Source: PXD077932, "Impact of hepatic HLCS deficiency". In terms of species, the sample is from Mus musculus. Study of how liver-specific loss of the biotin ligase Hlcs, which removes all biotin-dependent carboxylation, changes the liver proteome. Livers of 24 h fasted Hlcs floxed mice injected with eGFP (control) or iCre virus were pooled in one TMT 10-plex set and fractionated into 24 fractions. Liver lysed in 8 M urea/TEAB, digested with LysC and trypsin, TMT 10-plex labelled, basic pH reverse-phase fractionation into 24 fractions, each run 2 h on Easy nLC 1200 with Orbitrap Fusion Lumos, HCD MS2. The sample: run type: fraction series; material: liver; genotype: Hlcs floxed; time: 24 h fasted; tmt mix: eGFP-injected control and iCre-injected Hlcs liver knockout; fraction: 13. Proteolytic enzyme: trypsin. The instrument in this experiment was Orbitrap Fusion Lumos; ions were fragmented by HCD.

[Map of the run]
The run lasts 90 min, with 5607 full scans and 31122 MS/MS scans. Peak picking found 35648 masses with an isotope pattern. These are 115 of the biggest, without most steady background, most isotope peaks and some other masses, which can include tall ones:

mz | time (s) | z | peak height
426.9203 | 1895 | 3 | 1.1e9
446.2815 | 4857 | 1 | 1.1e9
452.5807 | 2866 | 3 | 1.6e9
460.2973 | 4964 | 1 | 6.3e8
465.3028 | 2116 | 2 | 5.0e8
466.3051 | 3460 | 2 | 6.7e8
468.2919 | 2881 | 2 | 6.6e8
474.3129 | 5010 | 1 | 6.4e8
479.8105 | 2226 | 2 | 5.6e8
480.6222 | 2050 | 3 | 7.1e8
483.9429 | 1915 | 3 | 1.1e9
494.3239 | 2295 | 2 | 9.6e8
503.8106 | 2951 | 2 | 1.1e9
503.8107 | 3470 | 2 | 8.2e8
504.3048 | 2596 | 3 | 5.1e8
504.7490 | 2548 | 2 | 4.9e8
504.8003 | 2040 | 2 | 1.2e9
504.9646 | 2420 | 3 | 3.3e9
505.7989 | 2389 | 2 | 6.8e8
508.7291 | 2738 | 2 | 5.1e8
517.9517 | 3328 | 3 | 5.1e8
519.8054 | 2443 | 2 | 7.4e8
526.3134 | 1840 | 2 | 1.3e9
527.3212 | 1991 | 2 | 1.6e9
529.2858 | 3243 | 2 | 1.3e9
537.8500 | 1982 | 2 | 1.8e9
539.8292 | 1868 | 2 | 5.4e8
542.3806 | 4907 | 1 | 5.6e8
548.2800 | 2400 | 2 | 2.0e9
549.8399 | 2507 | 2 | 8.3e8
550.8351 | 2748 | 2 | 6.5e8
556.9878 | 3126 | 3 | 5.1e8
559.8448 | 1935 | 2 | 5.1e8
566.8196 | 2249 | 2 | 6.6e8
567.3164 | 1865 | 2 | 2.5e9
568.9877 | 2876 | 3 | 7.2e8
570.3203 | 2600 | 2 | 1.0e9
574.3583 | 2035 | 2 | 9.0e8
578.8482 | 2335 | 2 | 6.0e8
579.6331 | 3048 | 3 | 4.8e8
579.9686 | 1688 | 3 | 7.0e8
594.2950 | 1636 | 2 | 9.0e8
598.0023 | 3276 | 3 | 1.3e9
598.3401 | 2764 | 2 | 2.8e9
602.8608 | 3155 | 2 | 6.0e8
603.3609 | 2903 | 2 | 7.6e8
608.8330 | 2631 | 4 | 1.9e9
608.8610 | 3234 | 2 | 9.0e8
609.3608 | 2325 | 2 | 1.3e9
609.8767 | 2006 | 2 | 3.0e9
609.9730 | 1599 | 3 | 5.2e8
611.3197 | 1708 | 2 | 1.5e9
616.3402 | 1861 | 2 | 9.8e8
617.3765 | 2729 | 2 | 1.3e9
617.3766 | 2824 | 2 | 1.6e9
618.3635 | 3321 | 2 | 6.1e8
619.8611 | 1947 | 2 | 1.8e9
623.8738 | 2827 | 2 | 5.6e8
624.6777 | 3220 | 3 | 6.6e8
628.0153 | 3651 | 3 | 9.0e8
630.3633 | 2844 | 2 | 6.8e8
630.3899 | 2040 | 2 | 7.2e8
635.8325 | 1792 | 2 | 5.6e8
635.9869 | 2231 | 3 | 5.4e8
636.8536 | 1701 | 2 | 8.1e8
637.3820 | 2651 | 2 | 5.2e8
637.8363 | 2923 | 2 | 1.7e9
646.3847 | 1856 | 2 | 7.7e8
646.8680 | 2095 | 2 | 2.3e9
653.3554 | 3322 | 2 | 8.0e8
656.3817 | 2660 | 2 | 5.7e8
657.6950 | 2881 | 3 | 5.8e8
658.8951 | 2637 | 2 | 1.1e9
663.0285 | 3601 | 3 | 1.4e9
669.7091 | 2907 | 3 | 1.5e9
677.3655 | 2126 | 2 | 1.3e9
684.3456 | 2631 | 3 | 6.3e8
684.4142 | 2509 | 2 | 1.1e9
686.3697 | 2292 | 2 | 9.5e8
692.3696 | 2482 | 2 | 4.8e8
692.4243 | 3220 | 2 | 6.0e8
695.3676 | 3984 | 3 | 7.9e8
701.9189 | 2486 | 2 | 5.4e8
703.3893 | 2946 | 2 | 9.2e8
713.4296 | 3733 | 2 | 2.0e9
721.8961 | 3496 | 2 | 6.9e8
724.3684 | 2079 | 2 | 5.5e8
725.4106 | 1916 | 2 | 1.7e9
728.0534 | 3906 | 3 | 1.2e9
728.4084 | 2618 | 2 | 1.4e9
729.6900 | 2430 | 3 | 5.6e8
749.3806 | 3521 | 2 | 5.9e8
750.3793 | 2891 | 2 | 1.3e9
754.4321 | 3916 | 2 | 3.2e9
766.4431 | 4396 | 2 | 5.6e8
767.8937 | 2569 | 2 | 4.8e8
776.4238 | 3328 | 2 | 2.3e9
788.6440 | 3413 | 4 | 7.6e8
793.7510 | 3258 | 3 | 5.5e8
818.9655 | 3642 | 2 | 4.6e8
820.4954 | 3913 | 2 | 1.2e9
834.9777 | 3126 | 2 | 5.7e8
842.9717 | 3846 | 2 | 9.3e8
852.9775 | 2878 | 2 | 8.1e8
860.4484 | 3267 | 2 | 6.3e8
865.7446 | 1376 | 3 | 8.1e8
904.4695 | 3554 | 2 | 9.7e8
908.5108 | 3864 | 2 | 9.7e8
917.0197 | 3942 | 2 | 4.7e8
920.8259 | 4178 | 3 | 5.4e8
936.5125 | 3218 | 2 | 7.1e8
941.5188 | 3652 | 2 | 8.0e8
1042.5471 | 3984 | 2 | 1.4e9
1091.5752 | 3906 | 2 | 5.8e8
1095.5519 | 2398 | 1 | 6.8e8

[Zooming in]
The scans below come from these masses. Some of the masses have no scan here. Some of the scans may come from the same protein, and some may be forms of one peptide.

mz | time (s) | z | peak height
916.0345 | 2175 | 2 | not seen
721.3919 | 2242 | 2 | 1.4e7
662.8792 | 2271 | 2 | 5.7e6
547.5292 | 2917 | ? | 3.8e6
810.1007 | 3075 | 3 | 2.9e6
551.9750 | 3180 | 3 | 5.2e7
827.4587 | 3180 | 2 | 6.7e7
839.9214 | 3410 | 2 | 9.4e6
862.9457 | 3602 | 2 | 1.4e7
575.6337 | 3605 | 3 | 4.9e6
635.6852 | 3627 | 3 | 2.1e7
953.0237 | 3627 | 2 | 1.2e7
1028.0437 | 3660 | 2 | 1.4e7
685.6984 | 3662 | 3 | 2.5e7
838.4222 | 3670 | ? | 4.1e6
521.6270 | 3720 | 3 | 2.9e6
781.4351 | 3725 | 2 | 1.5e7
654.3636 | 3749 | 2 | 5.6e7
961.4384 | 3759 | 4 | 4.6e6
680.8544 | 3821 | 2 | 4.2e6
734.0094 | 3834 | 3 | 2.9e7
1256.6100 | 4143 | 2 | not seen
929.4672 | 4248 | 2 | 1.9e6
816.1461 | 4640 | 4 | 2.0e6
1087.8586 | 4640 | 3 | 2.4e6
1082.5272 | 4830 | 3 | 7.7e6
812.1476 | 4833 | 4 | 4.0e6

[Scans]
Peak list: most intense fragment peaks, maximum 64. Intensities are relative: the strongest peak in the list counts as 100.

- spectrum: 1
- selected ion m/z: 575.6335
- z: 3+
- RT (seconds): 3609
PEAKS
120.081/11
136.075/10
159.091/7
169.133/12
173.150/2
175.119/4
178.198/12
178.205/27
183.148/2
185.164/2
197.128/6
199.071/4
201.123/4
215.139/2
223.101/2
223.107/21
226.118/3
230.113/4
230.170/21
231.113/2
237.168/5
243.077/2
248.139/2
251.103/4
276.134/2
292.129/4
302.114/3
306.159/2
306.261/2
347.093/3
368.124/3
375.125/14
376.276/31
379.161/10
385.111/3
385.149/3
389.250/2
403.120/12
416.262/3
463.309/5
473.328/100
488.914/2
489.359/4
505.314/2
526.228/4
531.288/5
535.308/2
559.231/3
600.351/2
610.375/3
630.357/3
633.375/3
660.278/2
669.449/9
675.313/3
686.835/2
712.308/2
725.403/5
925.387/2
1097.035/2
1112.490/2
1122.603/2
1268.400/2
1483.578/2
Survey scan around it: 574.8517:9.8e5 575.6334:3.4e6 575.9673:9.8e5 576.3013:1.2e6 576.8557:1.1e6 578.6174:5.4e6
Candidates, best first: {"SYQFWDTQPVPK[TMT6plex]": "secure"}
From: Glycylpeptide N-tetradecanoyltransferase 1 (Nmt1, O70310)
Fragment matches:
m/z 120.081: immonium F
m/z 136.075: immonium Y
m/z 159.091: immonium W
m/z 169.133: int(PV-28)
m/z 197.128: int(PV)
m/z 223.107: a2
m/z 226.118: int(QP)
m/z 230.113: int(TQ)
m/z 230.170: tag ion
m/z 237.168: y2^2+
m/z 248.139: int(QF-28)
m/z 251.103: b2
m/z 276.134: int(QF)
m/z 292.129: int(YQ)
m/z 302.114: int(WD)
m/z 376.276: y1
m/z 379.161: b3
m/z 473.328: y2
m/z 526.228: b4
m/z 669.449: y4
m/z 712.308: b5

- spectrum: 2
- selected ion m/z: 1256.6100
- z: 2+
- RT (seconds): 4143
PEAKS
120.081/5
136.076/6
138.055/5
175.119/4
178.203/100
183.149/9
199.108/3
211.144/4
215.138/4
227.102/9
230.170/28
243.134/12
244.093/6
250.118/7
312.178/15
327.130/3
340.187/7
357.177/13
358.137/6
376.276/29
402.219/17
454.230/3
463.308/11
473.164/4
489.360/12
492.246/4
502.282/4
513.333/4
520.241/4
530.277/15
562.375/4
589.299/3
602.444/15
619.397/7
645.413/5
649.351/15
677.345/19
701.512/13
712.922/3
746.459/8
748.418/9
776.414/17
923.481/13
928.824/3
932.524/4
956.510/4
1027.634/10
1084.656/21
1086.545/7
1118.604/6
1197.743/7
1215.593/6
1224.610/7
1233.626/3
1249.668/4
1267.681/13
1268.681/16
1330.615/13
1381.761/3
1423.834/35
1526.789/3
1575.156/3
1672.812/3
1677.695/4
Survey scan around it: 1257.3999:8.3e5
Candidates, best first: {"[TMT6plex]-GDQFVFYEDWGETM[Oxidation]VSK[TMT6plex]": "secure"}
From: Acylamino-acid-releasing enzyme (Apeh, Q8R146)
Fragment matches:
m/z 120.081: immonium F
m/z 136.076: immonium Y
m/z 230.170: tag ion
m/z 376.276: y1
m/z 402.219: b2
m/z 463.308: y2
m/z 502.282: a3
m/z 530.277: b3
m/z 562.375: y3
m/z 645.413: y4-64
m/z 649.351: a4
m/z 677.345: b4
m/z 746.459: y5-64
m/z 748.418: a5
m/z 776.414: b5
m/z 923.481: b6
m/z 932.524: y7-64
m/z 1086.545: b7
m/z 1118.604: y8-64
m/z 1215.593: b8
m/z 1224.610: precursor-64^2+
m/z 1233.626: y9-64
m/z 1330.615: b9
m/z 1672.812: y12-64

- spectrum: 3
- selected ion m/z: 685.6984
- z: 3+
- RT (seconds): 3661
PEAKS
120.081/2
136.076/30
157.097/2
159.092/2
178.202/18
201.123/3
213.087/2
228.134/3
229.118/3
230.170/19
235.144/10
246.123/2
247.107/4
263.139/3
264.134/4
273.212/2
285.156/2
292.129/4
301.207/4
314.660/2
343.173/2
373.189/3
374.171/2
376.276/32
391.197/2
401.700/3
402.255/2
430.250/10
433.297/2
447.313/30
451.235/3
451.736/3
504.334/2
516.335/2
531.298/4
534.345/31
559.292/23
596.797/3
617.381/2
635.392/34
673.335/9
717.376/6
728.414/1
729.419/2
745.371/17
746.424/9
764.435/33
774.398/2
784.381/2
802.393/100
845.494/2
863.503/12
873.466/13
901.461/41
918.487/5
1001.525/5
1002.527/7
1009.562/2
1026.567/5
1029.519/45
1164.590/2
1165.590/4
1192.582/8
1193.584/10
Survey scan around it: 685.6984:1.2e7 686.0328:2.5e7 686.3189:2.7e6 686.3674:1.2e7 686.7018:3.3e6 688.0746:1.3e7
Candidates, best first: {"[TMT6plex]-AEEWGVQYVETSAK[TMT6plex]": "secure"}
From: Ras-related protein Ral-B (Ralb, Q9JIW9)
Fragment matches:
m/z 136.076: immonium Y
m/z 157.097: int(GV)
m/z 159.092: immonium W
m/z 201.123: int(VE-28)
m/z 228.134: int(VQ)
m/z 229.118: int(VE)
m/z 230.170: tag ion
m/z 235.144: int(YV-28)
m/z 263.139: int(YV)
m/z 264.134: int(QY-28)
m/z 273.212: a1
m/z 285.156: int(GVQ)
m/z 292.129: int(QY)
m/z 301.207: b1
m/z 376.276: y1
m/z 391.197: int(VQY)
m/z 402.255: a2
m/z 430.250: b2
m/z 447.313: y2
m/z 516.335: y3-18
m/z 531.298: a3
m/z 534.345: y3
m/z 559.292: b3
m/z 617.381: y4-18
m/z 635.392: y4
m/z 717.376: a4
m/z 745.371: b4
m/z 746.424: y5-18
m/z 764.435: y5
m/z 774.398: a5
m/z 784.381: b5-18
m/z 802.393: b5
m/z 845.494: y6-18
m/z 863.503: y6
m/z 873.466: a6
m/z 901.461: b6
m/z 1001.525: a7
m/z 1026.567: y7
m/z 1029.519: b7
m/z 1164.590: a8
m/z 1192.582: b8
m/z 1193.584: b8 isotope

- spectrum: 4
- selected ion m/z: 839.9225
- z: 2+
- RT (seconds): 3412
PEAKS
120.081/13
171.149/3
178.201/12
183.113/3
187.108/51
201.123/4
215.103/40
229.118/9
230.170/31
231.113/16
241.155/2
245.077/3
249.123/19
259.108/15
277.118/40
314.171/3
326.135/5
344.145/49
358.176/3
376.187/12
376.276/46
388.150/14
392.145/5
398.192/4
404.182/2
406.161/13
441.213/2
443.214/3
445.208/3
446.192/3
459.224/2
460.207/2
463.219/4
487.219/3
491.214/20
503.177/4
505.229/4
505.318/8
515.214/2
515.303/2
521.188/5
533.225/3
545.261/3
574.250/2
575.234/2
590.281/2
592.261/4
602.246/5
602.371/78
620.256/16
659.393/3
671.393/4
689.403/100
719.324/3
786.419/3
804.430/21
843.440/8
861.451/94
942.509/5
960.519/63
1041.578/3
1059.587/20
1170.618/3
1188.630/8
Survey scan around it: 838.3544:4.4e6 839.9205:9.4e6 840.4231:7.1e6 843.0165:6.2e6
Candidates, best first: {"DVEFEVVGDSPEK[TMT6plex]": "secure"}
From: SUMO-activating enzyme subunit 2 (Uba2, Q9Z1F9)
Fragment matches:
m/z 120.081: immonium F
m/z 187.108: a2
m/z 201.123: int(VE-28)
m/z 215.103: b2
m/z 229.118: int(VE)
m/z 230.170: tag ion
m/z 249.123: int(EF-28)
m/z 259.108: int(EF-18)
m/z 277.118: int(EF)
m/z 326.135: b3-18
m/z 344.145: b3
m/z 358.176: int(VEF-18)
m/z 376.187: int(VEF)
m/z 376.276: y1
m/z 388.150: int(EFE-18)
m/z 406.161: int(EFE)
m/z 463.219: a4
m/z 491.214: b4
m/z 505.229: int(VEFE)
m/z 505.318: y2
m/z 592.261: a5
m/z 602.246: b5-18
m/z 602.371: y3
m/z 620.256: b5
m/z 671.393: y4-18
m/z 689.403: y4
m/z 719.324: b6
m/z 786.419: y5-18
m/z 804.430: y5
m/z 843.440: y6-18
m/z 861.451: y6
m/z 942.509: y7-18
m/z 960.519: y7
m/z 1041.578: y8-18
m/z 1059.587: y8
m/z 1170.618: y9-18
m/z 1188.630: y9

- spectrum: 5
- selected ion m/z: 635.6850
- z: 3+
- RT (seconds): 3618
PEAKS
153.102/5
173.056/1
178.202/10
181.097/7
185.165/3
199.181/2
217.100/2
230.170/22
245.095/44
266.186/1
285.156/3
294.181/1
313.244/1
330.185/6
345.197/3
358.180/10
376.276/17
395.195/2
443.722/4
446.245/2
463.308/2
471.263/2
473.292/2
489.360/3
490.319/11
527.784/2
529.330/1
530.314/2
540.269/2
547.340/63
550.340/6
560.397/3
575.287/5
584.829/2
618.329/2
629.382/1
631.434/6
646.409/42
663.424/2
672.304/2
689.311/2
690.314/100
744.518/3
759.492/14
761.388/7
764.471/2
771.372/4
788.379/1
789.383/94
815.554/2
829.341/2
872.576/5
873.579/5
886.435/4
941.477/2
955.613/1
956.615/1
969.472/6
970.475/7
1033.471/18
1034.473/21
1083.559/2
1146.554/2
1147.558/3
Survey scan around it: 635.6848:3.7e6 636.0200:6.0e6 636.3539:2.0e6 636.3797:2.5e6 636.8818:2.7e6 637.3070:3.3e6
Candidates, best first: {"[TMT6plex]-DTEDVPM[Oxidation]ILVGNK[TMT6plex]": "secure"}
From: Ras-related protein Rap-1A (Rap1a, P62835)
Fragment matches:
m/z 217.100: int(PM[Oxidation]-28)
m/z 230.170: tag ion
m/z 245.095: int(PM[Oxidation])
m/z 345.197: b1
m/z 358.180: int(PM[Oxidation]I)
m/z 376.276: y1
m/z 446.245: b2
m/z 471.263: int(PM[Oxidation]IL)
m/z 473.292: y2-17
m/z 490.319: y2
m/z 529.330: y3-18
m/z 530.314: y3-17
m/z 547.340: y3
m/z 575.287: b3
m/z 629.382: y4-17
m/z 646.409: y4
m/z 672.304: b4-18
m/z 690.314: b4
m/z 759.492: y5
m/z 761.388: a5
m/z 771.372: b5-18
m/z 789.383: b5
m/z 872.576: y6
m/z 873.579: y6 isotope
m/z 886.435: b6
m/z 955.613: y7-64
m/z 956.615: y7-64 isotope
m/z 969.472: b7-64
m/z 970.475: b7-64 isotope
m/z 1033.471: b7
m/z 1034.473: b7 isotope
m/z 1146.554: b8

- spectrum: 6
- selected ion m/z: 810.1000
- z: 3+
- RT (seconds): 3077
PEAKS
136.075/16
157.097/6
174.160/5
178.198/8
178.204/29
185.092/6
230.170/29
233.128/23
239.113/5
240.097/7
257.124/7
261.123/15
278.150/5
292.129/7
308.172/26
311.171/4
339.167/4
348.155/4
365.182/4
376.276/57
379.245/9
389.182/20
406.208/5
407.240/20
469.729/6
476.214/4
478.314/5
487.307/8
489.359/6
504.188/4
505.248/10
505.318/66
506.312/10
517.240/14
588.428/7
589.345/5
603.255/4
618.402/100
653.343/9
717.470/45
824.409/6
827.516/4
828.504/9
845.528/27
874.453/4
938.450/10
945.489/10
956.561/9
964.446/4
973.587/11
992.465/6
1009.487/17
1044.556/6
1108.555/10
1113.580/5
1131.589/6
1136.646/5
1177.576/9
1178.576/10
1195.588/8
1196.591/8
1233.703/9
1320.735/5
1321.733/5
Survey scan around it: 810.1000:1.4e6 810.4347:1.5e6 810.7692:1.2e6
Candidates, best first: {"LGHVVM[Oxidation]GNNAVSPYQQVIEK[TMT6plex]": "secure"}
From: Eukaryotic translation initiation factor 3 subunit E (Eif3e, P60229)
Fragment matches:
m/z 136.075: immonium Y
m/z 157.097: int(SP-28)
m/z 185.092: int(SP)
m/z 230.170: tag ion
m/z 233.128: int(PY-28)
m/z 257.124: int(QQ)
m/z 261.123: int(PY)
m/z 292.129: int(YQ)
m/z 308.172: b3
m/z 348.155: int(SPY)
m/z 376.276: y1
m/z 379.245: a4
m/z 389.182: int(PYQ)
m/z 407.240: b4
m/z 469.729: b9^2+
m/z 476.214: int(SPYQ)
m/z 478.314: a5
m/z 487.307: y2-18
m/z 505.248: b10^2+
m/z 505.318: y2
m/z 506.312: b5
m/z 517.240: int(PYQQ)
m/z 589.345: b6-64
m/z 618.402: y3
m/z 653.343: b6
m/z 717.470: y4
m/z 824.409: b8
m/z 827.516: y5-18
m/z 828.504: y5-17
m/z 845.528: y5
m/z 874.453: b9-64
m/z 938.450: b9
m/z 945.489: b10-64
m/z 956.561: y6-17
m/z 973.587: y6
m/z 992.465: b10-17
m/z 1009.487: b10
m/z 1044.556: b11-64
m/z 1108.555: b11
m/z 1131.589: b12-64
m/z 1136.646: y7
m/z 1177.576: b12-18
m/z 1178.576: b12-18 isotope
m/z 1195.588: b12
m/z 1196.591: b12 isotope
m/z 1233.703: y8
m/z 1320.735: y9
m/z 1321.733: y9 isotope

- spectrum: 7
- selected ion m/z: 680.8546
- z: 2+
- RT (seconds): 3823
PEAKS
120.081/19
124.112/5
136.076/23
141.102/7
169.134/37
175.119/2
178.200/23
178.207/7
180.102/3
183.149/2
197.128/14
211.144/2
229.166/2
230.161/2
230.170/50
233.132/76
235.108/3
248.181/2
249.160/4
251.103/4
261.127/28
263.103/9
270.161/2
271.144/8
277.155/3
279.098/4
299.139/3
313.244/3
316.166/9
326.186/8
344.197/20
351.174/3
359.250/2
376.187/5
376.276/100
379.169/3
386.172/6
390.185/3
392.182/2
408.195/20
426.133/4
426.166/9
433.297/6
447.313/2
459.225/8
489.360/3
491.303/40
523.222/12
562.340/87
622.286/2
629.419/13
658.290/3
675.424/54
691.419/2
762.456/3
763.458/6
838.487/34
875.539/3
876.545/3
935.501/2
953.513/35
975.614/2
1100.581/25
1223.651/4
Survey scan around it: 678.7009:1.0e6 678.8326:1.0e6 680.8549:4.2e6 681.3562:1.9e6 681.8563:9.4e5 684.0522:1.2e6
Candidates, best first: {"M[Oxidation]LFDYLADK[TMT6plex]": "secure"}
From: Eukaryotic translation initiation factor 3 subunit E (Eif3e, P60229)
Fragment matches:
m/z 120.081: immonium F
m/z 136.076: immonium Y
m/z 197.128: b2-64
m/z 230.170: tag ion
m/z 233.132: a2
m/z 235.108: int(FD-28)
m/z 249.160: int(YL-28)
m/z 251.103: int(DY-28)
m/z 261.127: b2
m/z 263.103: int(FD)
m/z 277.155: int(YL)
m/z 279.098: int(DY)
m/z 344.197: b3-64
m/z 359.250: y1-17
m/z 376.187: int(LFD)
m/z 376.276: y1
m/z 390.185: b3-18
m/z 392.182: int(DYL)
m/z 408.195: b3
m/z 426.166: int(FDY)
m/z 459.225: b4-64
m/z 491.303: y2
m/z 523.222: b4
m/z 562.340: y3
m/z 622.286: b5-64
m/z 675.424: y4
m/z 838.487: y5
m/z 935.501: y6-18
m/z 953.513: y6
m/z 1100.581: y7

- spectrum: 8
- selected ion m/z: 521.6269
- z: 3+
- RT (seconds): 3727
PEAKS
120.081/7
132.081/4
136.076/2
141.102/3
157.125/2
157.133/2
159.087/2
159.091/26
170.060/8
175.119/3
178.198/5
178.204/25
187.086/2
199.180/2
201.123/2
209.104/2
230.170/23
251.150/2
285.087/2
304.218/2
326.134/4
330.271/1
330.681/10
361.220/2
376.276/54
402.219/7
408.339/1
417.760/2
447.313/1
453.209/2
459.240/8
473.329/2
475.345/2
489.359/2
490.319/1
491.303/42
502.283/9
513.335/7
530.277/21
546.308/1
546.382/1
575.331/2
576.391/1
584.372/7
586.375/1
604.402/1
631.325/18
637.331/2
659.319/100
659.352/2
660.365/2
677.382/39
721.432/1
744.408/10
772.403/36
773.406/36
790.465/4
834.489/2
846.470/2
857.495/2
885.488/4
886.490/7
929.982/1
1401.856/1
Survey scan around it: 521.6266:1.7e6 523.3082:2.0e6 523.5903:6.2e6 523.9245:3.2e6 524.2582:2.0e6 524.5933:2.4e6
Candidates, best first: {"[TMT6plex]-GDGAELIWDK[TMT6plex] picked at isotope +1": "secure"}
From: SUMO-activating enzyme subunit 2 (Uba2, Q9Z1F9)
Fragment matches:
m/z 159.091: immonium W
m/z 230.170: tag ion
m/z 330.681: y3-17^2+
m/z 376.276: y1
m/z 402.219: b2
m/z 459.240: b3
m/z 491.303: y2
m/z 502.283: a4
m/z 530.277: b4
m/z 631.325: a5
m/z 659.319: b5
m/z 677.382: y3
m/z 744.408: a6
m/z 772.403: b6
m/z 773.406: b6 isotope
m/z 790.465: y4
m/z 857.495: a7
m/z 885.488: b7
m/z 886.490: b7 isotope

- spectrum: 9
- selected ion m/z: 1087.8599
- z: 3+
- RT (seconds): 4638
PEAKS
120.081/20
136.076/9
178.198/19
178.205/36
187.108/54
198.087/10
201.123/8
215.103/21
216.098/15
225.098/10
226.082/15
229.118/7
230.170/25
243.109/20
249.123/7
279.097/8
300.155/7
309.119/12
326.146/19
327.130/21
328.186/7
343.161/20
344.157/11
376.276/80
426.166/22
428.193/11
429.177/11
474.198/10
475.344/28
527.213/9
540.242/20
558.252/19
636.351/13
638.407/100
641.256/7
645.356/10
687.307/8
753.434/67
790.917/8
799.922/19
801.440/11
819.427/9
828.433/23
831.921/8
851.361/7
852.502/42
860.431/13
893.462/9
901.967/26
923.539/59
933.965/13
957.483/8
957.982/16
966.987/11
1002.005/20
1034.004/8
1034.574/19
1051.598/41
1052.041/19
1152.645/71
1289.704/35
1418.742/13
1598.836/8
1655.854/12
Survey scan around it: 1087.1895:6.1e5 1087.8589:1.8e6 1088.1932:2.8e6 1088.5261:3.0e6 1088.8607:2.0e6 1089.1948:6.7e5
Candidates, best first: {"DVQNTFYDIVAEFGPM[Oxidation]EHTQAVDYVK[TMT6plex]": "probable"}
From: NADPH--cytochrome P450 reductase (Por, P37040)
Fragment matches:
m/z 120.081: immonium F
m/z 136.076: immonium Y
m/z 187.108: a2
m/z 198.087: int(NT-18)
m/z 201.123: int(DI-28)
m/z 215.103: b2
m/z 216.098: int(NT)
m/z 229.118: int(DI)
m/z 230.170: tag ion
m/z 243.109: int(QN)
m/z 249.123: int(TF)
m/z 279.097: int(YD)
m/z 300.155: int(VAE)
m/z 326.146: int(QNT-18)
m/z 328.186: int(DIV)
m/z 343.161: b3
m/z 344.157: int(QNT)
m/z 376.276: y1
m/z 426.166: int(FYD)
m/z 475.344: y2
m/z 527.213: int(TFYD)
m/z 540.242: b5-18
m/z 558.252: b5
m/z 636.351: y9-18^2+
m/z 638.407: y3
m/z 645.356: y9^2+
m/z 687.307: b6-18
m/z 753.434: y4
m/z 799.922: y12-64^2+
m/z 828.433: y13-64^2+
m/z 831.921: y12^2+
m/z 851.361: b7-17
m/z 852.502: y5
m/z 860.431: y13^2+
m/z 901.967: y14-64^2+
m/z 923.539: y6
m/z 933.965: y14^2+
m/z 1002.005: y16-64^2+
m/z 1034.004: y16^2+
m/z 1034.574: y7-17
m/z 1051.598: y7
m/z 1152.645: y8
m/z 1289.704: y9
m/z 1418.742: y10
m/z 1598.836: y12-64
m/z 1655.854: y13-64

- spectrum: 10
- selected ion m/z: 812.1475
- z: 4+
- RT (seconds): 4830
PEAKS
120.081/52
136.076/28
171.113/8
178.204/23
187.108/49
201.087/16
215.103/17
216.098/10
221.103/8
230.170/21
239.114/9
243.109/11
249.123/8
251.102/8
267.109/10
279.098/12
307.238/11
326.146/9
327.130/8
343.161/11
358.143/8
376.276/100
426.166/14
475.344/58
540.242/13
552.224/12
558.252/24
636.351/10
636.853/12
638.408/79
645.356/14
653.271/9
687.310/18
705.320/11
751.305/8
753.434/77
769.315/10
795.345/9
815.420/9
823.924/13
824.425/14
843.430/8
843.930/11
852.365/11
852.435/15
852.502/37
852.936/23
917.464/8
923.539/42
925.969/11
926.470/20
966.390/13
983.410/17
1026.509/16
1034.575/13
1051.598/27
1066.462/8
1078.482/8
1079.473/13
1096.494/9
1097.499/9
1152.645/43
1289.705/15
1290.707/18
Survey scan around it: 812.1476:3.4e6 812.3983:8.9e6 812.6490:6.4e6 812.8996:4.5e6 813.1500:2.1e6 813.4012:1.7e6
Compared with scan 9, this peptide measures about 16.00 Da lighter. Shared peaks include that scan's y3, y4, y5, y6, y7, y8, y9 and y9^2+. Moved by the same mass, divided by the ion's charge: scan 9's y12^2+ to 823.924, y13^2+ to 852.435, y14^2+ to 925.969.
Candidates, best first: {"DVQNTFYDIVAEFGPMEHTQAVDYVK[TMT6plex]": "secure"}
From: NADPH--cytochrome P450 reductase (Por, P37040)
Fragment matches:
m/z 120.081: immonium F
m/z 136.076: immonium Y
m/z 171.113: int(VA)
m/z 187.108: a2
m/z 201.087: int(AE)
m/z 215.103: b2
m/z 216.098: int(NT)
m/z 221.103: int(HT-18)
m/z 230.170: tag ion
m/z 239.114: int(HT)
m/z 243.109: int(QN)
m/z 249.123: int(TF)
m/z 251.102: int(YD-28)
m/z 267.109: int(EH)
m/z 279.098: int(YD)
m/z 343.161: b3
m/z 358.143: int(PME)
m/z 376.276: y1
m/z 426.166: int(FYD)
m/z 475.344: y2
m/z 540.242: b5-18
m/z 558.252: b5
m/z 636.351: y9-18^2+
m/z 636.853: y9-18^2+ isotope
m/z 638.408: y3
m/z 645.356: y9^2+
m/z 687.310: b6-18
m/z 705.320: b6
m/z 753.434: y4
m/z 823.924: y12^2+
m/z 824.425: y12^2+ isotope
m/z 843.430: y13-18^2+
m/z 843.930: y13-17^2+
m/z 852.435: y13^2+
m/z 852.502: y5
m/z 852.936: y13^2+ isotope
m/z 917.464: y14-17^2+
m/z 923.539: y6
m/z 925.969: y14^2+
m/z 926.470: y14^2+ isotope
m/z 966.390: b8-17
m/z 983.410: b8
m/z 1034.575: y7-17
m/z 1051.598: y7
m/z 1078.482: b9-18
m/z 1079.473: b9-17
m/z 1096.494: b9
m/z 1097.499: b9 isotope
m/z 1152.645: y8
m/z 1289.705: y9
m/z 1290.707: y9 isotope

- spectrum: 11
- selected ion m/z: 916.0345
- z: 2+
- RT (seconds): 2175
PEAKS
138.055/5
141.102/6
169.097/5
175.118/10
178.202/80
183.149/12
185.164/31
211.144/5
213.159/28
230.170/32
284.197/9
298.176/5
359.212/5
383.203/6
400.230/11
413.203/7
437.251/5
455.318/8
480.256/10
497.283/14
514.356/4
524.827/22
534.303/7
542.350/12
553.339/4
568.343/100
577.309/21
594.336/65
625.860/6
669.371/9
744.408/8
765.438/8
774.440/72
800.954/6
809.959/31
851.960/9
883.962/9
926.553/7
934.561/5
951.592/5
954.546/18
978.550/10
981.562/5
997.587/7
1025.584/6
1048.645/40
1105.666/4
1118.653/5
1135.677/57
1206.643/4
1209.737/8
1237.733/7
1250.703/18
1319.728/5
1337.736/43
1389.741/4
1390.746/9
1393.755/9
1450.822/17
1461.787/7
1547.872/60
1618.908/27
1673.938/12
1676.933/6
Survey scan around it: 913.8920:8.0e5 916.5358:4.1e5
Candidates, best first: {"IVAPISDSPK[TMT6plex]PPPQR": "secure"}
From: 6-phosphogluconolactonase (Pgls, Q9CQ60)
Fragment matches:
m/z 141.102: int(AP-28)
m/z 169.097: int(AP)
m/z 175.118: y1
m/z 183.149: int(PI-28)
m/z 185.164: a2
m/z 211.144: int(PI)
m/z 213.159: b2
m/z 230.170: tag ion
m/z 284.197: b3
m/z 298.176: int(PIS)
m/z 383.203: y3-17
m/z 400.230: y3
m/z 413.203: int(PISD)
m/z 455.318: int(PK[TMT6plex])
m/z 480.256: y4-17
m/z 497.283: y4
m/z 524.827: y7^2+
m/z 542.350: int(SPK[TMT6plex])
m/z 568.343: y8^2+
m/z 577.309: y5-17
m/z 594.336: y5
m/z 625.860: y9^2+
m/z 669.371: y10^2+
m/z 765.438: y12-18^2+
m/z 774.440: y12^2+
m/z 800.954: y13-18^2+
m/z 809.959: y13^2+
m/z 934.561: y6-17
m/z 951.592: y6
m/z 1048.645: y7
m/z 1118.653: y8-17
m/z 1135.677: y8
m/z 1209.737: a10
m/z 1237.733: b10
m/z 1250.703: y9
m/z 1319.728: y10-18
m/z 1337.736: y10
m/z 1450.822: y11
m/z 1547.872: y12
m/z 1618.908: y13

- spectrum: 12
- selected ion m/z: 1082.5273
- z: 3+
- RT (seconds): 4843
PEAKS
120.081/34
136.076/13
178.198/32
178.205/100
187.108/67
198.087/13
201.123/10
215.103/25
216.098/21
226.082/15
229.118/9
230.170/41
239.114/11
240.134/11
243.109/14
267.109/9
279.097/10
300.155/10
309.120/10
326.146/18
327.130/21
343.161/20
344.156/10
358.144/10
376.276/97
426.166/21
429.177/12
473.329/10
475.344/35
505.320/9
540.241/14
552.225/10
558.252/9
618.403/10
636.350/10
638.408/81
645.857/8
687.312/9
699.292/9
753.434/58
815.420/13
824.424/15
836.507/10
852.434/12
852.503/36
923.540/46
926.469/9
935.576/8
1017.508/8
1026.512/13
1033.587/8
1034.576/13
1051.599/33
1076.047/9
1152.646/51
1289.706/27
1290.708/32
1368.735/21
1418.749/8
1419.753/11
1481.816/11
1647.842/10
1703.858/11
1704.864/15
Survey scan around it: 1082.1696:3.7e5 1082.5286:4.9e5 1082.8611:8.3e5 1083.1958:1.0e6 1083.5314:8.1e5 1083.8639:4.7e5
The same neutral mass as scan 10, at another charge and at about the same time. Shared peaks include scan 10's y3, y4, y5, y6, y7, y8, y9 and y13^2+.
Candidates, best first: {"DVQNTFYDIVAEFGPMEHTQAVDYVK[TMT6plex]": "secure"}
From: NADPH--cytochrome P450 reductase (Por, P37040)
Fragment matches:
m/z 120.081: immonium F
m/z 136.076: immonium Y
m/z 187.108: a2
m/z 198.087: int(NT-18)
m/z 201.123: int(DI-28)
m/z 215.103: b2
m/z 216.098: int(NT)
m/z 229.118: int(DI)
m/z 230.170: tag ion
m/z 239.114: int(HT)
m/z 243.109: int(QN)
m/z 267.109: int(EH)
m/z 279.097: int(YD)
m/z 300.155: int(VAE)
m/z 326.146: int(QNT-18)
m/z 343.161: b3
m/z 344.156: int(QNT)
m/z 358.144: int(PME)
m/z 376.276: y1
m/z 426.166: int(FYD)
m/z 475.344: y2
m/z 540.241: b5-18
m/z 558.252: b5
m/z 636.350: y9-18^2+
m/z 638.408: y3
m/z 687.312: b6-18
m/z 753.434: y4
m/z 852.434: y13^2+
m/z 852.503: y5
m/z 923.540: y6
m/z 1033.587: y7-18
m/z 1034.576: y7-17
m/z 1051.599: y7
m/z 1152.646: y8
m/z 1289.706: y9
m/z 1290.708: y9 isotope
m/z 1418.749: y10
m/z 1419.753: y10 isotope
m/z 1703.858: y13
m/z 1704.864: y13 isotope

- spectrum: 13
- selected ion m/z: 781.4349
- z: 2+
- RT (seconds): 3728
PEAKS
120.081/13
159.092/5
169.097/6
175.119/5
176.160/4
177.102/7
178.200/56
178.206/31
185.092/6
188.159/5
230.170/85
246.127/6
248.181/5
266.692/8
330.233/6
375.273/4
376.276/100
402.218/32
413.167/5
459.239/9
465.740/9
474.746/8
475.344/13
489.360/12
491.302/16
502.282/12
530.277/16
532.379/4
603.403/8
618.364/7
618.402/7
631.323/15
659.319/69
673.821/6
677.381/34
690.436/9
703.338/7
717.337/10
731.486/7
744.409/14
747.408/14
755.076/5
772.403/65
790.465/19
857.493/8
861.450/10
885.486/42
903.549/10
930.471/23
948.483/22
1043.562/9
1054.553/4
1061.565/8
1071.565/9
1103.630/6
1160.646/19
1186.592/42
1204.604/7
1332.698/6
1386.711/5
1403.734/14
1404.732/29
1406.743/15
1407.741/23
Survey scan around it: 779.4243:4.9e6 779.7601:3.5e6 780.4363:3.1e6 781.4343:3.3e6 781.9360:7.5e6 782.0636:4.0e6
Candidates, best first: {"[TMT6plex]-GDGAELIWDK[TMT6plex]": "secure"}
From: SUMO-activating enzyme subunit 2 (Uba2, Q9Z1F9)
Fragment matches:
m/z 159.092: immonium W
m/z 230.170: tag ion
m/z 376.276: y1
m/z 402.218: b2
m/z 459.239: b3
m/z 491.302: y2
m/z 502.282: a4
m/z 530.277: b4
m/z 631.323: a5
m/z 659.319: b5
m/z 677.381: y3
m/z 744.409: a6
m/z 772.403: b6
m/z 790.465: y4
m/z 857.493: a7
m/z 885.486: b7
m/z 903.549: y5
m/z 1071.565: b8
m/z 1103.630: y7
m/z 1160.646: y8
m/z 1186.592: b9

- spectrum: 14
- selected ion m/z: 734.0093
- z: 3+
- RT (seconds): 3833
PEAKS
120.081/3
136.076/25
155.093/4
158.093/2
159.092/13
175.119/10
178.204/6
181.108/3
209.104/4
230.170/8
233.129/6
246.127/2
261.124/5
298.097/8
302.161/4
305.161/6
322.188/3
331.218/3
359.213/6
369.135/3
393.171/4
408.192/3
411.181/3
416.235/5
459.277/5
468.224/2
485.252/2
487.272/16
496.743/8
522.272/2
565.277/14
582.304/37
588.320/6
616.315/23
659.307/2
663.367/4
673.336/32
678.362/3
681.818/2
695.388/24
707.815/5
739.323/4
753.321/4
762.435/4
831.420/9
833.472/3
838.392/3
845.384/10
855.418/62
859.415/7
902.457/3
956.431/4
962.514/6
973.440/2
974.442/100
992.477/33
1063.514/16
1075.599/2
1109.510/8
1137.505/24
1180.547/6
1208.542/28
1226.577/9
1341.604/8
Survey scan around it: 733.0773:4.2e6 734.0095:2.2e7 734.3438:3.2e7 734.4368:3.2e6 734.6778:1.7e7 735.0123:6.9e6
Candidates, best first: {"[TMT6plex]-EGAEGWDYAHC[Carbamidomethyl]LPYFR": "secure"}
From: Choline dehydrogenase, mitochondrial (Chdh, Q8BJ64)
Fragment matches:
m/z 120.081: immonium F
m/z 136.076: immonium Y
m/z 158.093: y1-17
m/z 159.092: immonium W
m/z 175.119: y1
m/z 181.108: int(AH-28)
m/z 209.104: int(AH)
m/z 230.170: tag ion
m/z 233.129: int(PY-28)
m/z 261.124: int(PY)
m/z 298.097: int(HC[Carbamidomethyl])
m/z 305.161: y2-17
m/z 322.188: y2
m/z 331.218: a1
m/z 359.213: b1
m/z 369.135: int(AHC[Carbamidomethyl])
m/z 408.192: int(PYF)
m/z 411.181: int(HC[Carbamidomethyl]L)
m/z 416.235: b2
m/z 459.277: a3
m/z 468.224: y3-17
m/z 485.252: y3
m/z 487.272: b3
m/z 496.743: y7^2+
m/z 565.277: y4-17
m/z 582.304: y4
m/z 588.320: a4
m/z 616.315: b4
m/z 673.336: b5
m/z 678.362: y5-17
m/z 695.388: y5
m/z 753.321: b11^2+
m/z 831.420: a6
m/z 838.392: y6-17
m/z 855.418: y6
m/z 859.415: b6
m/z 956.431: b7-18
m/z 974.442: b7
m/z 992.477: y7
m/z 1063.514: y8
m/z 1109.510: a8
m/z 1137.505: b8
m/z 1180.547: a9
m/z 1208.542: b9
m/z 1226.577: y9
m/z 1341.604: y10

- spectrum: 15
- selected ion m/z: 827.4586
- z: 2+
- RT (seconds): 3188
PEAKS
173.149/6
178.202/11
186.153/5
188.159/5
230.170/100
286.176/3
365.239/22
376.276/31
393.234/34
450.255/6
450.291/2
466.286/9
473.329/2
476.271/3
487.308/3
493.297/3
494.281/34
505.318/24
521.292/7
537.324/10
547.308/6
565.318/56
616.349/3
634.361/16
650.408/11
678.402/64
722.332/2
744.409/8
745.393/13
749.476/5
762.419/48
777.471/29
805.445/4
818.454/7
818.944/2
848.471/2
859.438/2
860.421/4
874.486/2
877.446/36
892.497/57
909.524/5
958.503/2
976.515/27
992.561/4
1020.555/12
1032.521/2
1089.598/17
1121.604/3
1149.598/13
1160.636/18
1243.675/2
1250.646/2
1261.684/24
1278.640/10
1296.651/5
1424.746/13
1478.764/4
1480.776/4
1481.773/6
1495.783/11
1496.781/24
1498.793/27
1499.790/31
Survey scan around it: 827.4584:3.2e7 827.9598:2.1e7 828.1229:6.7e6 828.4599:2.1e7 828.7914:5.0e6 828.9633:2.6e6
Candidates, best first: {"[TMT6plex]-YTALVDQEEK[TMT6plex]": "secure"}
From: ATP synthase peripheral stalk subunit d, mitochondrial (Atp5pd, Q9DCX2)
Fragment matches:
m/z 230.170: tag ion
m/z 286.176: int(TAL)
m/z 365.239: a1
m/z 376.276: y1
m/z 393.234: b1
m/z 466.286: a2
m/z 476.271: b2-18
m/z 487.308: y2-18
m/z 494.281: b2
m/z 505.318: y2
m/z 537.324: a3
m/z 547.308: b3-18
m/z 565.318: b3
m/z 616.349: y3-18
m/z 634.361: y3
m/z 650.408: a4
m/z 678.402: b4
m/z 744.409: y4-18
m/z 745.393: y4-17
m/z 749.476: a5
m/z 762.419: y4
m/z 777.471: b5
m/z 818.454: precursor-18^2+
m/z 818.944: precursor-17^2+
m/z 859.438: y5-18
m/z 860.421: y5-17
m/z 874.486: b6-18
m/z 877.446: y5
m/z 892.497: b6
m/z 958.503: y6-18
m/z 976.515: y6
m/z 992.561: a7
m/z 1020.555: b7
m/z 1089.598: y7
m/z 1121.604: a8
m/z 1149.598: b8
m/z 1160.636: y8
m/z 1243.675: y9-18
m/z 1250.646: a9
m/z 1261.684: y9
m/z 1278.640: b9

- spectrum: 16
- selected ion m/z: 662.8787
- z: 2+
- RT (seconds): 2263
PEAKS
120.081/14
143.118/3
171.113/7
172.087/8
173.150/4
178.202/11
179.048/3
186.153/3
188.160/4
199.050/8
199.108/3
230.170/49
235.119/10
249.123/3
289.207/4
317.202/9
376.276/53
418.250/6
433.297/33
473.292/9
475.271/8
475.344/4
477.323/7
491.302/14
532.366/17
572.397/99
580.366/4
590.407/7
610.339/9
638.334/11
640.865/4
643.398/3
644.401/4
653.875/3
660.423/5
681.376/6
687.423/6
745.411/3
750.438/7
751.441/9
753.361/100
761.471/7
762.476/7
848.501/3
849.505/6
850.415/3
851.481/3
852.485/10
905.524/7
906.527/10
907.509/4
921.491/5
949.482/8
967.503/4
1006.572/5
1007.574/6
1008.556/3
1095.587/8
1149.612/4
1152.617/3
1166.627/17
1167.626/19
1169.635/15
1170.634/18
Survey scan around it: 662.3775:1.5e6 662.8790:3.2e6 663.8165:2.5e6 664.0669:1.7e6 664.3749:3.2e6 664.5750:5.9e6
Candidates, best first: {"[TMT6plex]-STGYDPVK[TMT6plex]": "secure"}
From: SUMO-activating enzyme subunit 2 (Uba2, Q9Z1F9)
Fragment matches:
m/z 230.170: tag ion
m/z 289.207: a1
m/z 317.202: b1
m/z 376.276: y1
m/z 418.250: b2
m/z 475.271: b3
m/z 475.344: y2
m/z 572.397: y3
m/z 610.339: a4
m/z 638.334: b4
m/z 653.875: precursor-18^2+
m/z 687.423: y4
m/z 753.361: b5
m/z 850.415: b6
m/z 907.509: y6
m/z 921.491: a7
m/z 949.482: b7
m/z 1008.556: y7

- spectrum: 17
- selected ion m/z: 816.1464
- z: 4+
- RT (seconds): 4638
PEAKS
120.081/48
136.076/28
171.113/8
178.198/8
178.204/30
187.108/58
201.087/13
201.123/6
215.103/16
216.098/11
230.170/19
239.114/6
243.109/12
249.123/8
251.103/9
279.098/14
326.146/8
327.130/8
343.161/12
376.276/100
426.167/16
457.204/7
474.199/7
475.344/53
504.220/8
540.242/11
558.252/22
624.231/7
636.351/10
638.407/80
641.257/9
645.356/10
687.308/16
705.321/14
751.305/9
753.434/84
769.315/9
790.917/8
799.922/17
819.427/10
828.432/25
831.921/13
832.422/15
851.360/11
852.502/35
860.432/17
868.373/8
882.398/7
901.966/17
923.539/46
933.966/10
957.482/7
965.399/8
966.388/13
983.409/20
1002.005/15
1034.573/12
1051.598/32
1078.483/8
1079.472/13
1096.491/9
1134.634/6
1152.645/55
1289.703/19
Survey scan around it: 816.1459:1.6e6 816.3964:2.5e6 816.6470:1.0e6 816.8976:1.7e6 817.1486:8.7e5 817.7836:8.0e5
Same neutral mass as scan 9, in a different charge state and at about the same time. Recurring here: scan 9's y6, y7, y8, y9, y9^2+, y12^2+, y13^2+ and y14^2+.
Candidates, best first: {"DVQNTFYDIVAEFGPM[Oxidation]EHTQAVDYVK[TMT6plex]": "probable"}
From: NADPH--cytochrome P450 reductase (Por, P37040)
Fragment matches:
m/z 120.081: immonium F
m/z 136.076: immonium Y
m/z 171.113: int(VA)
m/z 187.108: a2
m/z 201.087: int(AE)
m/z 215.103: b2
m/z 216.098: int(NT)
m/z 230.170: tag ion
m/z 239.114: int(HT)
m/z 243.109: int(QN)
m/z 249.123: int(TF)
m/z 251.103: int(YD-28)
m/z 279.098: int(YD)
m/z 343.161: b3
m/z 376.276: y1
m/z 426.167: int(FYD)
m/z 457.204: b4
m/z 475.344: y2
m/z 540.242: b5-18
m/z 558.252: b5
m/z 636.351: y9-18^2+
m/z 638.407: y3
m/z 645.356: y9^2+
m/z 687.308: b6-18
m/z 705.321: b6
m/z 753.434: y4
m/z 799.922: y12-64^2+
m/z 828.432: y13-64^2+
m/z 831.921: y12^2+
m/z 832.422: y12^2+ isotope
m/z 851.360: b7-17
m/z 852.502: y5
m/z 860.432: y13^2+
m/z 901.966: y14-64^2+
m/z 923.539: y6
m/z 933.966: y14^2+
m/z 965.399: b8-18
m/z 966.388: b8-17
m/z 983.409: b8
m/z 1034.573: y7-17
m/z 1051.598: y7
m/z 1078.483: b9-18
m/z 1079.472: b9-17
m/z 1096.491: b9
m/z 1134.634: y8-18
m/z 1152.645: y8
m/z 1289.703: y9

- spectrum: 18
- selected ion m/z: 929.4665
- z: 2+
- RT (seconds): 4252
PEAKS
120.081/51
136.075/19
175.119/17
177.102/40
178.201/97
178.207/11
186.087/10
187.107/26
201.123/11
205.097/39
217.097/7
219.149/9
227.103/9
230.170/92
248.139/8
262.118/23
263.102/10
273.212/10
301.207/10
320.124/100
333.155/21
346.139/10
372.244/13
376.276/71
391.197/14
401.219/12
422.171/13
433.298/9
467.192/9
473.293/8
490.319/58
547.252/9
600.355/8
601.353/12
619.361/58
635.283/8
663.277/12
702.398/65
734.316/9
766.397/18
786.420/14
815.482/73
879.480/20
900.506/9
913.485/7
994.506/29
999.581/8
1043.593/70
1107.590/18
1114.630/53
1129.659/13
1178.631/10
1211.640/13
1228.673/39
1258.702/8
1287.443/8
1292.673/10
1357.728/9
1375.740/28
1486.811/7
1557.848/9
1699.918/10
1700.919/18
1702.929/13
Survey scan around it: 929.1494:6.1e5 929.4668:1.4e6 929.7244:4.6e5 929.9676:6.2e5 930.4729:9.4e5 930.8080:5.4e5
Candidates, best first: {"GFDVFNALDLM[Oxidation]ENK[TMT6plex]": "secure"}
From: Glycylpeptide N-tetradecanoyltransferase 1 (Nmt1, O70310) (or a close relative)
Fragment matches:
m/z 120.081: immonium F
m/z 177.102: a2
m/z 205.097: b2
m/z 230.170: tag ion
m/z 320.124: b3
m/z 333.155: int(FNA)
m/z 376.276: y1
m/z 473.293: y2-17
m/z 490.319: y2
m/z 601.353: y3-18
m/z 619.361: y3
m/z 663.277: b6-17
m/z 702.398: y4-64
m/z 734.316: b7-17
m/z 766.397: y4
m/z 815.482: y5-64
m/z 879.480: y5
m/z 994.506: y6
m/z 1043.593: y7-64
m/z 1107.590: y7
m/z 1114.630: y8-64
m/z 1178.631: y8
m/z 1228.673: y9-64
m/z 1292.673: y9
m/z 1375.740: y10-64

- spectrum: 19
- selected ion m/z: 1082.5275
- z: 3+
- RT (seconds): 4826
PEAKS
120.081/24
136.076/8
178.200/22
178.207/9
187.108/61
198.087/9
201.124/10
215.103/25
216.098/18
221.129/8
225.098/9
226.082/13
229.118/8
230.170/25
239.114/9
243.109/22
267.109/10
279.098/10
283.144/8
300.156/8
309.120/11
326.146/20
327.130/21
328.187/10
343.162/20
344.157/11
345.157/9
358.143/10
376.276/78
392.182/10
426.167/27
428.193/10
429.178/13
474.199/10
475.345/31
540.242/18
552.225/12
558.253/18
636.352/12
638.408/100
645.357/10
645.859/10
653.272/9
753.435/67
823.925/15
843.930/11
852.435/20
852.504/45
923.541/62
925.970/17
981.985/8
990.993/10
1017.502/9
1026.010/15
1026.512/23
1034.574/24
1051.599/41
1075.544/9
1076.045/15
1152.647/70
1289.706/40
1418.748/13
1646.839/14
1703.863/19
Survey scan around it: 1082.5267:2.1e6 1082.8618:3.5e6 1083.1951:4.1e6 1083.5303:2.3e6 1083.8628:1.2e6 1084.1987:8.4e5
The same neutral mass as scan 10, at another charge and at about the same time. Recurring here: scan 10's y6, y7, y8, y9, y9^2+, y12^2+, y13^2+ and y14^2+.
Candidates, best first: {"DVQNTFYDIVAEFGPMEHTQAVDYVK[TMT6plex]": "secure"}
From: NADPH--cytochrome P450 reductase (Por, P37040)
Fragment matches:
m/z 120.081: immonium F
m/z 136.076: immonium Y
m/z 187.108: a2
m/z 198.087: int(NT-18)
m/z 201.124: int(DI-28)
m/z 215.103: b2
m/z 216.098: int(NT)
m/z 229.118: int(DI)
m/z 230.170: tag ion
m/z 239.114: int(HT)
m/z 243.109: int(QN)
m/z 267.109: int(EH)
m/z 279.098: int(YD)
m/z 300.156: int(VAE)
m/z 326.146: int(QNT-18)
m/z 328.187: int(DIV)
m/z 343.162: b3
m/z 344.157: int(QNT)
m/z 358.143: int(PME)
m/z 376.276: y1
m/z 392.182: int(YDI)
m/z 426.167: int(FYD)
m/z 475.345: y2
m/z 540.242: b5-18
m/z 558.253: b5
m/z 636.352: y9-18^2+
m/z 638.408: y3
m/z 645.357: y9^2+
m/z 645.859: y9^2+ isotope
m/z 753.435: y4
m/z 823.925: y12^2+
m/z 843.930: y13-17^2+
m/z 852.435: y13^2+
m/z 852.504: y5
m/z 923.541: y6
m/z 925.970: y14^2+
m/z 981.985: y15-17^2+
m/z 1017.502: y16-17^2+
m/z 1026.010: y16^2+
m/z 1026.512: y16^2+ isotope
m/z 1034.574: y7-17
m/z 1051.599: y7
m/z 1075.544: y17^2+
m/z 1076.045: y17^2+ isotope
m/z 1152.647: y8
m/z 1289.706: y9
m/z 1418.748: y10
m/z 1646.839: y12
m/z 1703.863: y13

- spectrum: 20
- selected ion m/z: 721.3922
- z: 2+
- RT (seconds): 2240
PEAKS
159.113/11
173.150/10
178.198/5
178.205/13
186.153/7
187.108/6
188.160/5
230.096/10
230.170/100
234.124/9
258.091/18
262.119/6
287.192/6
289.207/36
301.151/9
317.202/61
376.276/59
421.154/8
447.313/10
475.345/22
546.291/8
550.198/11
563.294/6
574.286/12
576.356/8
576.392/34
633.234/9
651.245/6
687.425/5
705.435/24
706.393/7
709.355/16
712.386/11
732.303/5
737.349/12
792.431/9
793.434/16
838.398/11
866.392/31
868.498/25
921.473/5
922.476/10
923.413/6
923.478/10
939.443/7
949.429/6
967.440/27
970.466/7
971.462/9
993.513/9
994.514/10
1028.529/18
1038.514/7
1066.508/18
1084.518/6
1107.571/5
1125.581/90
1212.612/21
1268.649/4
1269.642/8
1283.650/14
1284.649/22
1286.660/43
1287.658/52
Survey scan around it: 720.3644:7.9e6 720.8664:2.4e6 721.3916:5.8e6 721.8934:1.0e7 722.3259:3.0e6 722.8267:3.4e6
Candidates, best first: {"[TMT6plex]-SPC[Carbamidomethyl]YETVK[TMT6plex]": "secure"}
From: Tetraspanin-4 (Tspan4, Q9DCK3)
Fragment matches:
m/z 230.096: int(PC[Carbamidomethyl]-28)
m/z 230.170: tag ion
m/z 258.091: int(PC[Carbamidomethyl])
m/z 289.207: a1
m/z 317.202: b1
m/z 376.276: y1
m/z 421.154: int(PC[Carbamidomethyl]Y)
m/z 475.345: y2
m/z 546.291: a3
m/z 550.198: int(PC[Carbamidomethyl]YE)
m/z 563.294: y7^2+
m/z 574.286: b3
m/z 576.392: y3
m/z 651.245: int(PC[Carbamidomethyl]YET)
m/z 687.425: y4-18
m/z 705.435: y4
m/z 709.355: a4
m/z 712.386: precursor-18^2+
m/z 737.349: b4
m/z 838.398: a5
m/z 866.392: b5
m/z 868.498: y5
m/z 939.443: a6
m/z 949.429: b6-18
m/z 967.440: b6
m/z 1028.529: y6
m/z 1038.514: a7
m/z 1066.508: b7
m/z 1107.571: y7-18
m/z 1125.581: y7

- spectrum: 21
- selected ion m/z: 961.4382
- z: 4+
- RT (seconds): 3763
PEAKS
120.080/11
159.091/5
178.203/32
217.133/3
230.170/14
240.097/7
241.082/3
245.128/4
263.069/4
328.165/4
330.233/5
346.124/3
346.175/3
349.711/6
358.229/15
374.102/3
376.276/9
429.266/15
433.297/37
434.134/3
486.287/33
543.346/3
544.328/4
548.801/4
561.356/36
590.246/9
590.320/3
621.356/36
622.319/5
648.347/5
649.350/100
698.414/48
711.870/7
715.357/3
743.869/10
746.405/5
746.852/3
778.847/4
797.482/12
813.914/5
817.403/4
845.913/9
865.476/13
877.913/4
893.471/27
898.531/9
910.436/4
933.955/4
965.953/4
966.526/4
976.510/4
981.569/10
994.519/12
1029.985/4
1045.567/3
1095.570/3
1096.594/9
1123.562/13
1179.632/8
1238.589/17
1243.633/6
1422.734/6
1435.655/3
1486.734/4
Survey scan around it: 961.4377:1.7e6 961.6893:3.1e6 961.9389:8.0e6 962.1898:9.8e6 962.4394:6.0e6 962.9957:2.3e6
Candidates, best first: {"[TMT6plex]-QAGYPFTEDM[Oxidation]NGFQQEGFGWM[Dioxidation]DMTVHQGK[TMT6plex]": "outside chance", "[TMT6plex]-QAGYPFTEDM[Oxidation]NGFQQEGFGW[Dioxidation]MDMTVHQGK[TMT6plex]": "outside chance", "[TMT6plex]-QAGYPFTEDM[Oxidation]NGFQQEGFGWMDM[Dioxidation]TVHQGK[TMT6plex]": "outside chance", "[TMT6plex]-QAGYPFTEDMNGFQQEGFGW[Dioxidation]MDM[Oxidation]TVHQGK[TMT6plex]": "outside chance"}
From: Choline dehydrogenase, mitochondrial (Chdh, Q8BJ64)
Fragment matches, taking the likeliest candidate:
m/z 120.080: immonium F
m/z 159.091: immonium W
m/z 217.133: int(PF-28)
m/z 230.170: tag ion
m/z 245.128: int(PF)
m/z 263.069: int(DM[Oxidation])
m/z 328.165: int(PFT-18)
m/z 330.233: a1
m/z 346.124: int(TED)
m/z 346.175: int(PFT)
m/z 349.711: y4^2+
m/z 358.229: b1
m/z 376.276: y1
m/z 429.266: b2
m/z 433.297: y2
m/z 434.134: int(DM[Oxidation]NG)
m/z 486.287: b3
m/z 543.346: y3-18
m/z 544.328: y3-17
m/z 561.356: y3
m/z 590.246: int(PFTED)
m/z 621.356: a4
m/z 649.350: b4
m/z 698.414: y4
m/z 746.405: b5
m/z 797.482: y5
m/z 865.476: a6
m/z 877.913: y13^2+
m/z 893.471: b6
m/z 898.531: y6
m/z 966.526: a7
m/z 976.510: b7-18
m/z 994.519: b7
m/z 1095.570: a8
m/z 1123.562: b8
m/z 1238.589: b9

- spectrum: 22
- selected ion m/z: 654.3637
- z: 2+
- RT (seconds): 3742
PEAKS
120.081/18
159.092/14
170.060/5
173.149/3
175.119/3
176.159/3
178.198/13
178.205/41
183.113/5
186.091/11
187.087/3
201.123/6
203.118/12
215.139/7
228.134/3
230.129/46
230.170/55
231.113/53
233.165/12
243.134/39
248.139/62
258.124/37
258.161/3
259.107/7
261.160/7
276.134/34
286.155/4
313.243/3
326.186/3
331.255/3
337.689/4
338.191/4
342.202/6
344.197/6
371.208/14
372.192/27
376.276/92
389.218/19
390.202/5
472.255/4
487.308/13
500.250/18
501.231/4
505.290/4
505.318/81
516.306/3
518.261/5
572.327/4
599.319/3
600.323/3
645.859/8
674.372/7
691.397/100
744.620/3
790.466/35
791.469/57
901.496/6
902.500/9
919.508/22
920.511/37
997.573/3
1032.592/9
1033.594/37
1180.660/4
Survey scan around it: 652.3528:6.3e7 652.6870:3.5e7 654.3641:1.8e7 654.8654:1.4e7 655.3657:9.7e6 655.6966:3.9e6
Candidates, best first: {"QFLEVWEK[TMT6plex]": "secure"}
From: Acylamino-acid-releasing enzyme (Apeh, Q8R146)
Fragment matches:
m/z 120.081: immonium F
m/z 159.092: immonium W
m/z 215.139: int(LE-28)
m/z 230.170: tag ion
m/z 233.165: int(FL-28)
m/z 243.134: int(LE)
m/z 248.139: a2
m/z 258.124: b2-18
m/z 258.161: int(VW-28)
m/z 259.107: b2-17
m/z 261.160: int(FL)
m/z 276.134: b2
m/z 286.155: int(VW)
m/z 342.202: int(LEV)
m/z 371.208: b3-18
m/z 372.192: b3-17
m/z 376.276: y1
m/z 389.218: b3
m/z 390.202: int(FLE)
m/z 487.308: y2-18
m/z 500.250: b4-18
m/z 501.231: b4-17
m/z 505.318: y2
m/z 518.261: b4
m/z 599.319: b5-18
m/z 674.372: y3-17
m/z 691.397: y3
m/z 790.466: y4
m/z 901.496: y5-18
m/z 919.508: y5
m/z 1032.592: y6

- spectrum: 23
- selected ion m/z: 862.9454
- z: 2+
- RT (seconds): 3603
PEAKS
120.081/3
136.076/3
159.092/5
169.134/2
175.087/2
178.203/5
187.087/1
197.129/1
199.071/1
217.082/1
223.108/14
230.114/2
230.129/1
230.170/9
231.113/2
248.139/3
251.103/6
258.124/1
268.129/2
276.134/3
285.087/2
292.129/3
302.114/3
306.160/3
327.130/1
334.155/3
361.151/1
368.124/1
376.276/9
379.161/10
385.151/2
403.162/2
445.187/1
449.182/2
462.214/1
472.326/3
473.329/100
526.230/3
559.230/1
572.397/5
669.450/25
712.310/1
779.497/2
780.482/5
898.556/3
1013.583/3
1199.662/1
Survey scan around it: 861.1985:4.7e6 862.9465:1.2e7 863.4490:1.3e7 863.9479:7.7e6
The same neutral mass as scan 1, in a different charge state and at about the same time. The peaks in common include that scan's b2, b3, b4, b5, y1, y2 and y4.
Candidates, best first: {"SYQFWDTQPVPK[TMT6plex]": "secure"}
From: Glycylpeptide N-tetradecanoyltransferase 1 (Nmt1, O70310)
Fragment matches:
m/z 120.081: immonium F
m/z 136.076: immonium Y
m/z 159.092: immonium W
m/z 169.134: int(PV-28)
m/z 197.129: int(PV)
m/z 199.071: int(DT-18)
m/z 217.082: int(DT)
m/z 223.108: a2
m/z 230.114: int(TQ)
m/z 230.170: tag ion
m/z 248.139: int(QF-28)
m/z 251.103: b2
m/z 276.134: int(QF)
m/z 292.129: int(YQ)
m/z 302.114: int(WD)
m/z 306.160: int(FW-28)
m/z 334.155: int(FW)
m/z 361.151: b3-18
m/z 376.276: y1
m/z 379.161: b3
m/z 385.151: int(WDT-18)
m/z 403.162: int(WDT)
m/z 449.182: int(FWD)
m/z 462.214: int(QFW)
m/z 473.329: y2
m/z 526.230: b4
m/z 572.397: y3
m/z 669.450: y4
m/z 712.310: b5
m/z 780.482: y5-17
m/z 898.556: y6
m/z 1013.583: y7
m/z 1199.662: y8

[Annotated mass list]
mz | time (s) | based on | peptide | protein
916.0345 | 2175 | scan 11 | IVAPISDSPK[TMT6plex]PPPQR | Pgls
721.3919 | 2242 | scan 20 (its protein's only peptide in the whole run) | [TMT6plex]-SPC[Carbamidomethyl]YETVK[TMT6plex] | Tspan4 (rests on one peptide)
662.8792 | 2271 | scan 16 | [TMT6plex]-STGYDPVK[TMT6plex] | Uba2
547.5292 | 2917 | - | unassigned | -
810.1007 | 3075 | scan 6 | LGHVVM[Oxidation]GNNAVSPYQQVIEK[TMT6plex] | Eif3e
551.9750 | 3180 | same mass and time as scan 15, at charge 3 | [TMT6plex]-YTALVDQEEK[TMT6plex] | Atp5pd
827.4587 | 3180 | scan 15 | [TMT6plex]-YTALVDQEEK[TMT6plex] | Atp5pd
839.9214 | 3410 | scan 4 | DVEFEVVGDSPEK[TMT6plex] | Uba2
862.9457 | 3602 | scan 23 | SYQFWDTQPVPK[TMT6plex] | Nmt1
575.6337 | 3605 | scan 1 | SYQFWDTQPVPK[TMT6plex] | Nmt1
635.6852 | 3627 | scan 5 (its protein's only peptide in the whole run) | [TMT6plex]-DTEDVPM[Oxidation]ILVGNK[TMT6plex] | Rap1a (rests on one peptide)
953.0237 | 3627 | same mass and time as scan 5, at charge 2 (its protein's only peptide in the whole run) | [TMT6plex]-DTEDVPM[Oxidation]ILVGNK[TMT6plex] | Rap1a (rests on one peptide)
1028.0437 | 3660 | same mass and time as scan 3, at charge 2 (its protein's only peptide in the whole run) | [TMT6plex]-AEEWGVQYVETSAK[TMT6plex] | Ralb (rests on one peptide)
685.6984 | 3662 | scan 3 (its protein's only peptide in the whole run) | [TMT6plex]-AEEWGVQYVETSAK[TMT6plex] | Ralb (rests on one peptide)
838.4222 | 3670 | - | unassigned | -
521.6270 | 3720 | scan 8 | [TMT6plex]-GDGAELIWDK[TMT6plex] picked at isotope +1 | Uba2
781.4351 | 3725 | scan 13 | [TMT6plex]-GDGAELIWDK[TMT6plex] | Uba2
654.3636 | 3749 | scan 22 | QFLEVWEK[TMT6plex] | Apeh
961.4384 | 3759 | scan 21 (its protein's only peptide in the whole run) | [TMT6plex]-QAGYPFTEDM[Oxidation]NGFQQEGFGWM[Dioxidation]DMTVHQGK[TMT6plex] (site uncertain) | Chdh (rests on one peptide)
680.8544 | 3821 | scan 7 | M[Oxidation]LFDYLADK[TMT6plex] | Eif3e
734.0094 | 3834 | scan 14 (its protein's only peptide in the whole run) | [TMT6plex]-EGAEGWDYAHC[Carbamidomethyl]LPYFR | Chdh (rests on one peptide)
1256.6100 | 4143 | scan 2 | [TMT6plex]-GDQFVFYEDWGETM[Oxidation]VSK[TMT6plex] | Apeh
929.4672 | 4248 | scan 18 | GFDVFNALDLM[Oxidation]ENK[TMT6plex] | Nmt1 (or a close relative)
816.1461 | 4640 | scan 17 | DVQNTFYDIVAEFGPM[Oxidation]EHTQAVDYVK[TMT6plex] | Por
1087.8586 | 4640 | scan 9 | DVQNTFYDIVAEFGPM[Oxidation]EHTQAVDYVK[TMT6plex] | Por
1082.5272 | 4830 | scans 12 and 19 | DVQNTFYDIVAEFGPMEHTQAVDYVK[TMT6plex] | Por
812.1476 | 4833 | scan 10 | DVQNTFYDIVAEFGPMEHTQAVDYVK[TMT6plex] | Por

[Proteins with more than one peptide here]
- Scans 1, 18 and 23: 2 peptides of Glycylpeptide N-tetradecanoyltransferase 1 (Nmt1, O70310). These scans cover residues 116-127 and 446-459 of its 496 residues. 1 of the peptides could also come from a close relative.
- Scans 2 and 22: 2 peptides of Acylamino-acid-releasing enzyme (Apeh, Q8R146). These scans cover residues 119-126 and 203-219 of its 732 residues.
- Scans 4, 8, 13 and 16: 3 peptides of SUMO-activating enzyme subunit 2 (Uba2, Q9Z1F9). These scans cover residues 246-253, 335-344 and 539-551 of its 638 residues.
- Scans 6 and 7: 2 peptides of Eukaryotic translation initiation factor 3 subunit E (Eif3e, P60229). These scans cover residues 112-120 and 388-407 of its 445 residues.
- Scans 14 and 21: 2 peptides of Choline dehydrogenase, mitochondrial (Chdh, Q8BJ64). These scans cover residues 155-170 and 210-238 of its 596 residues.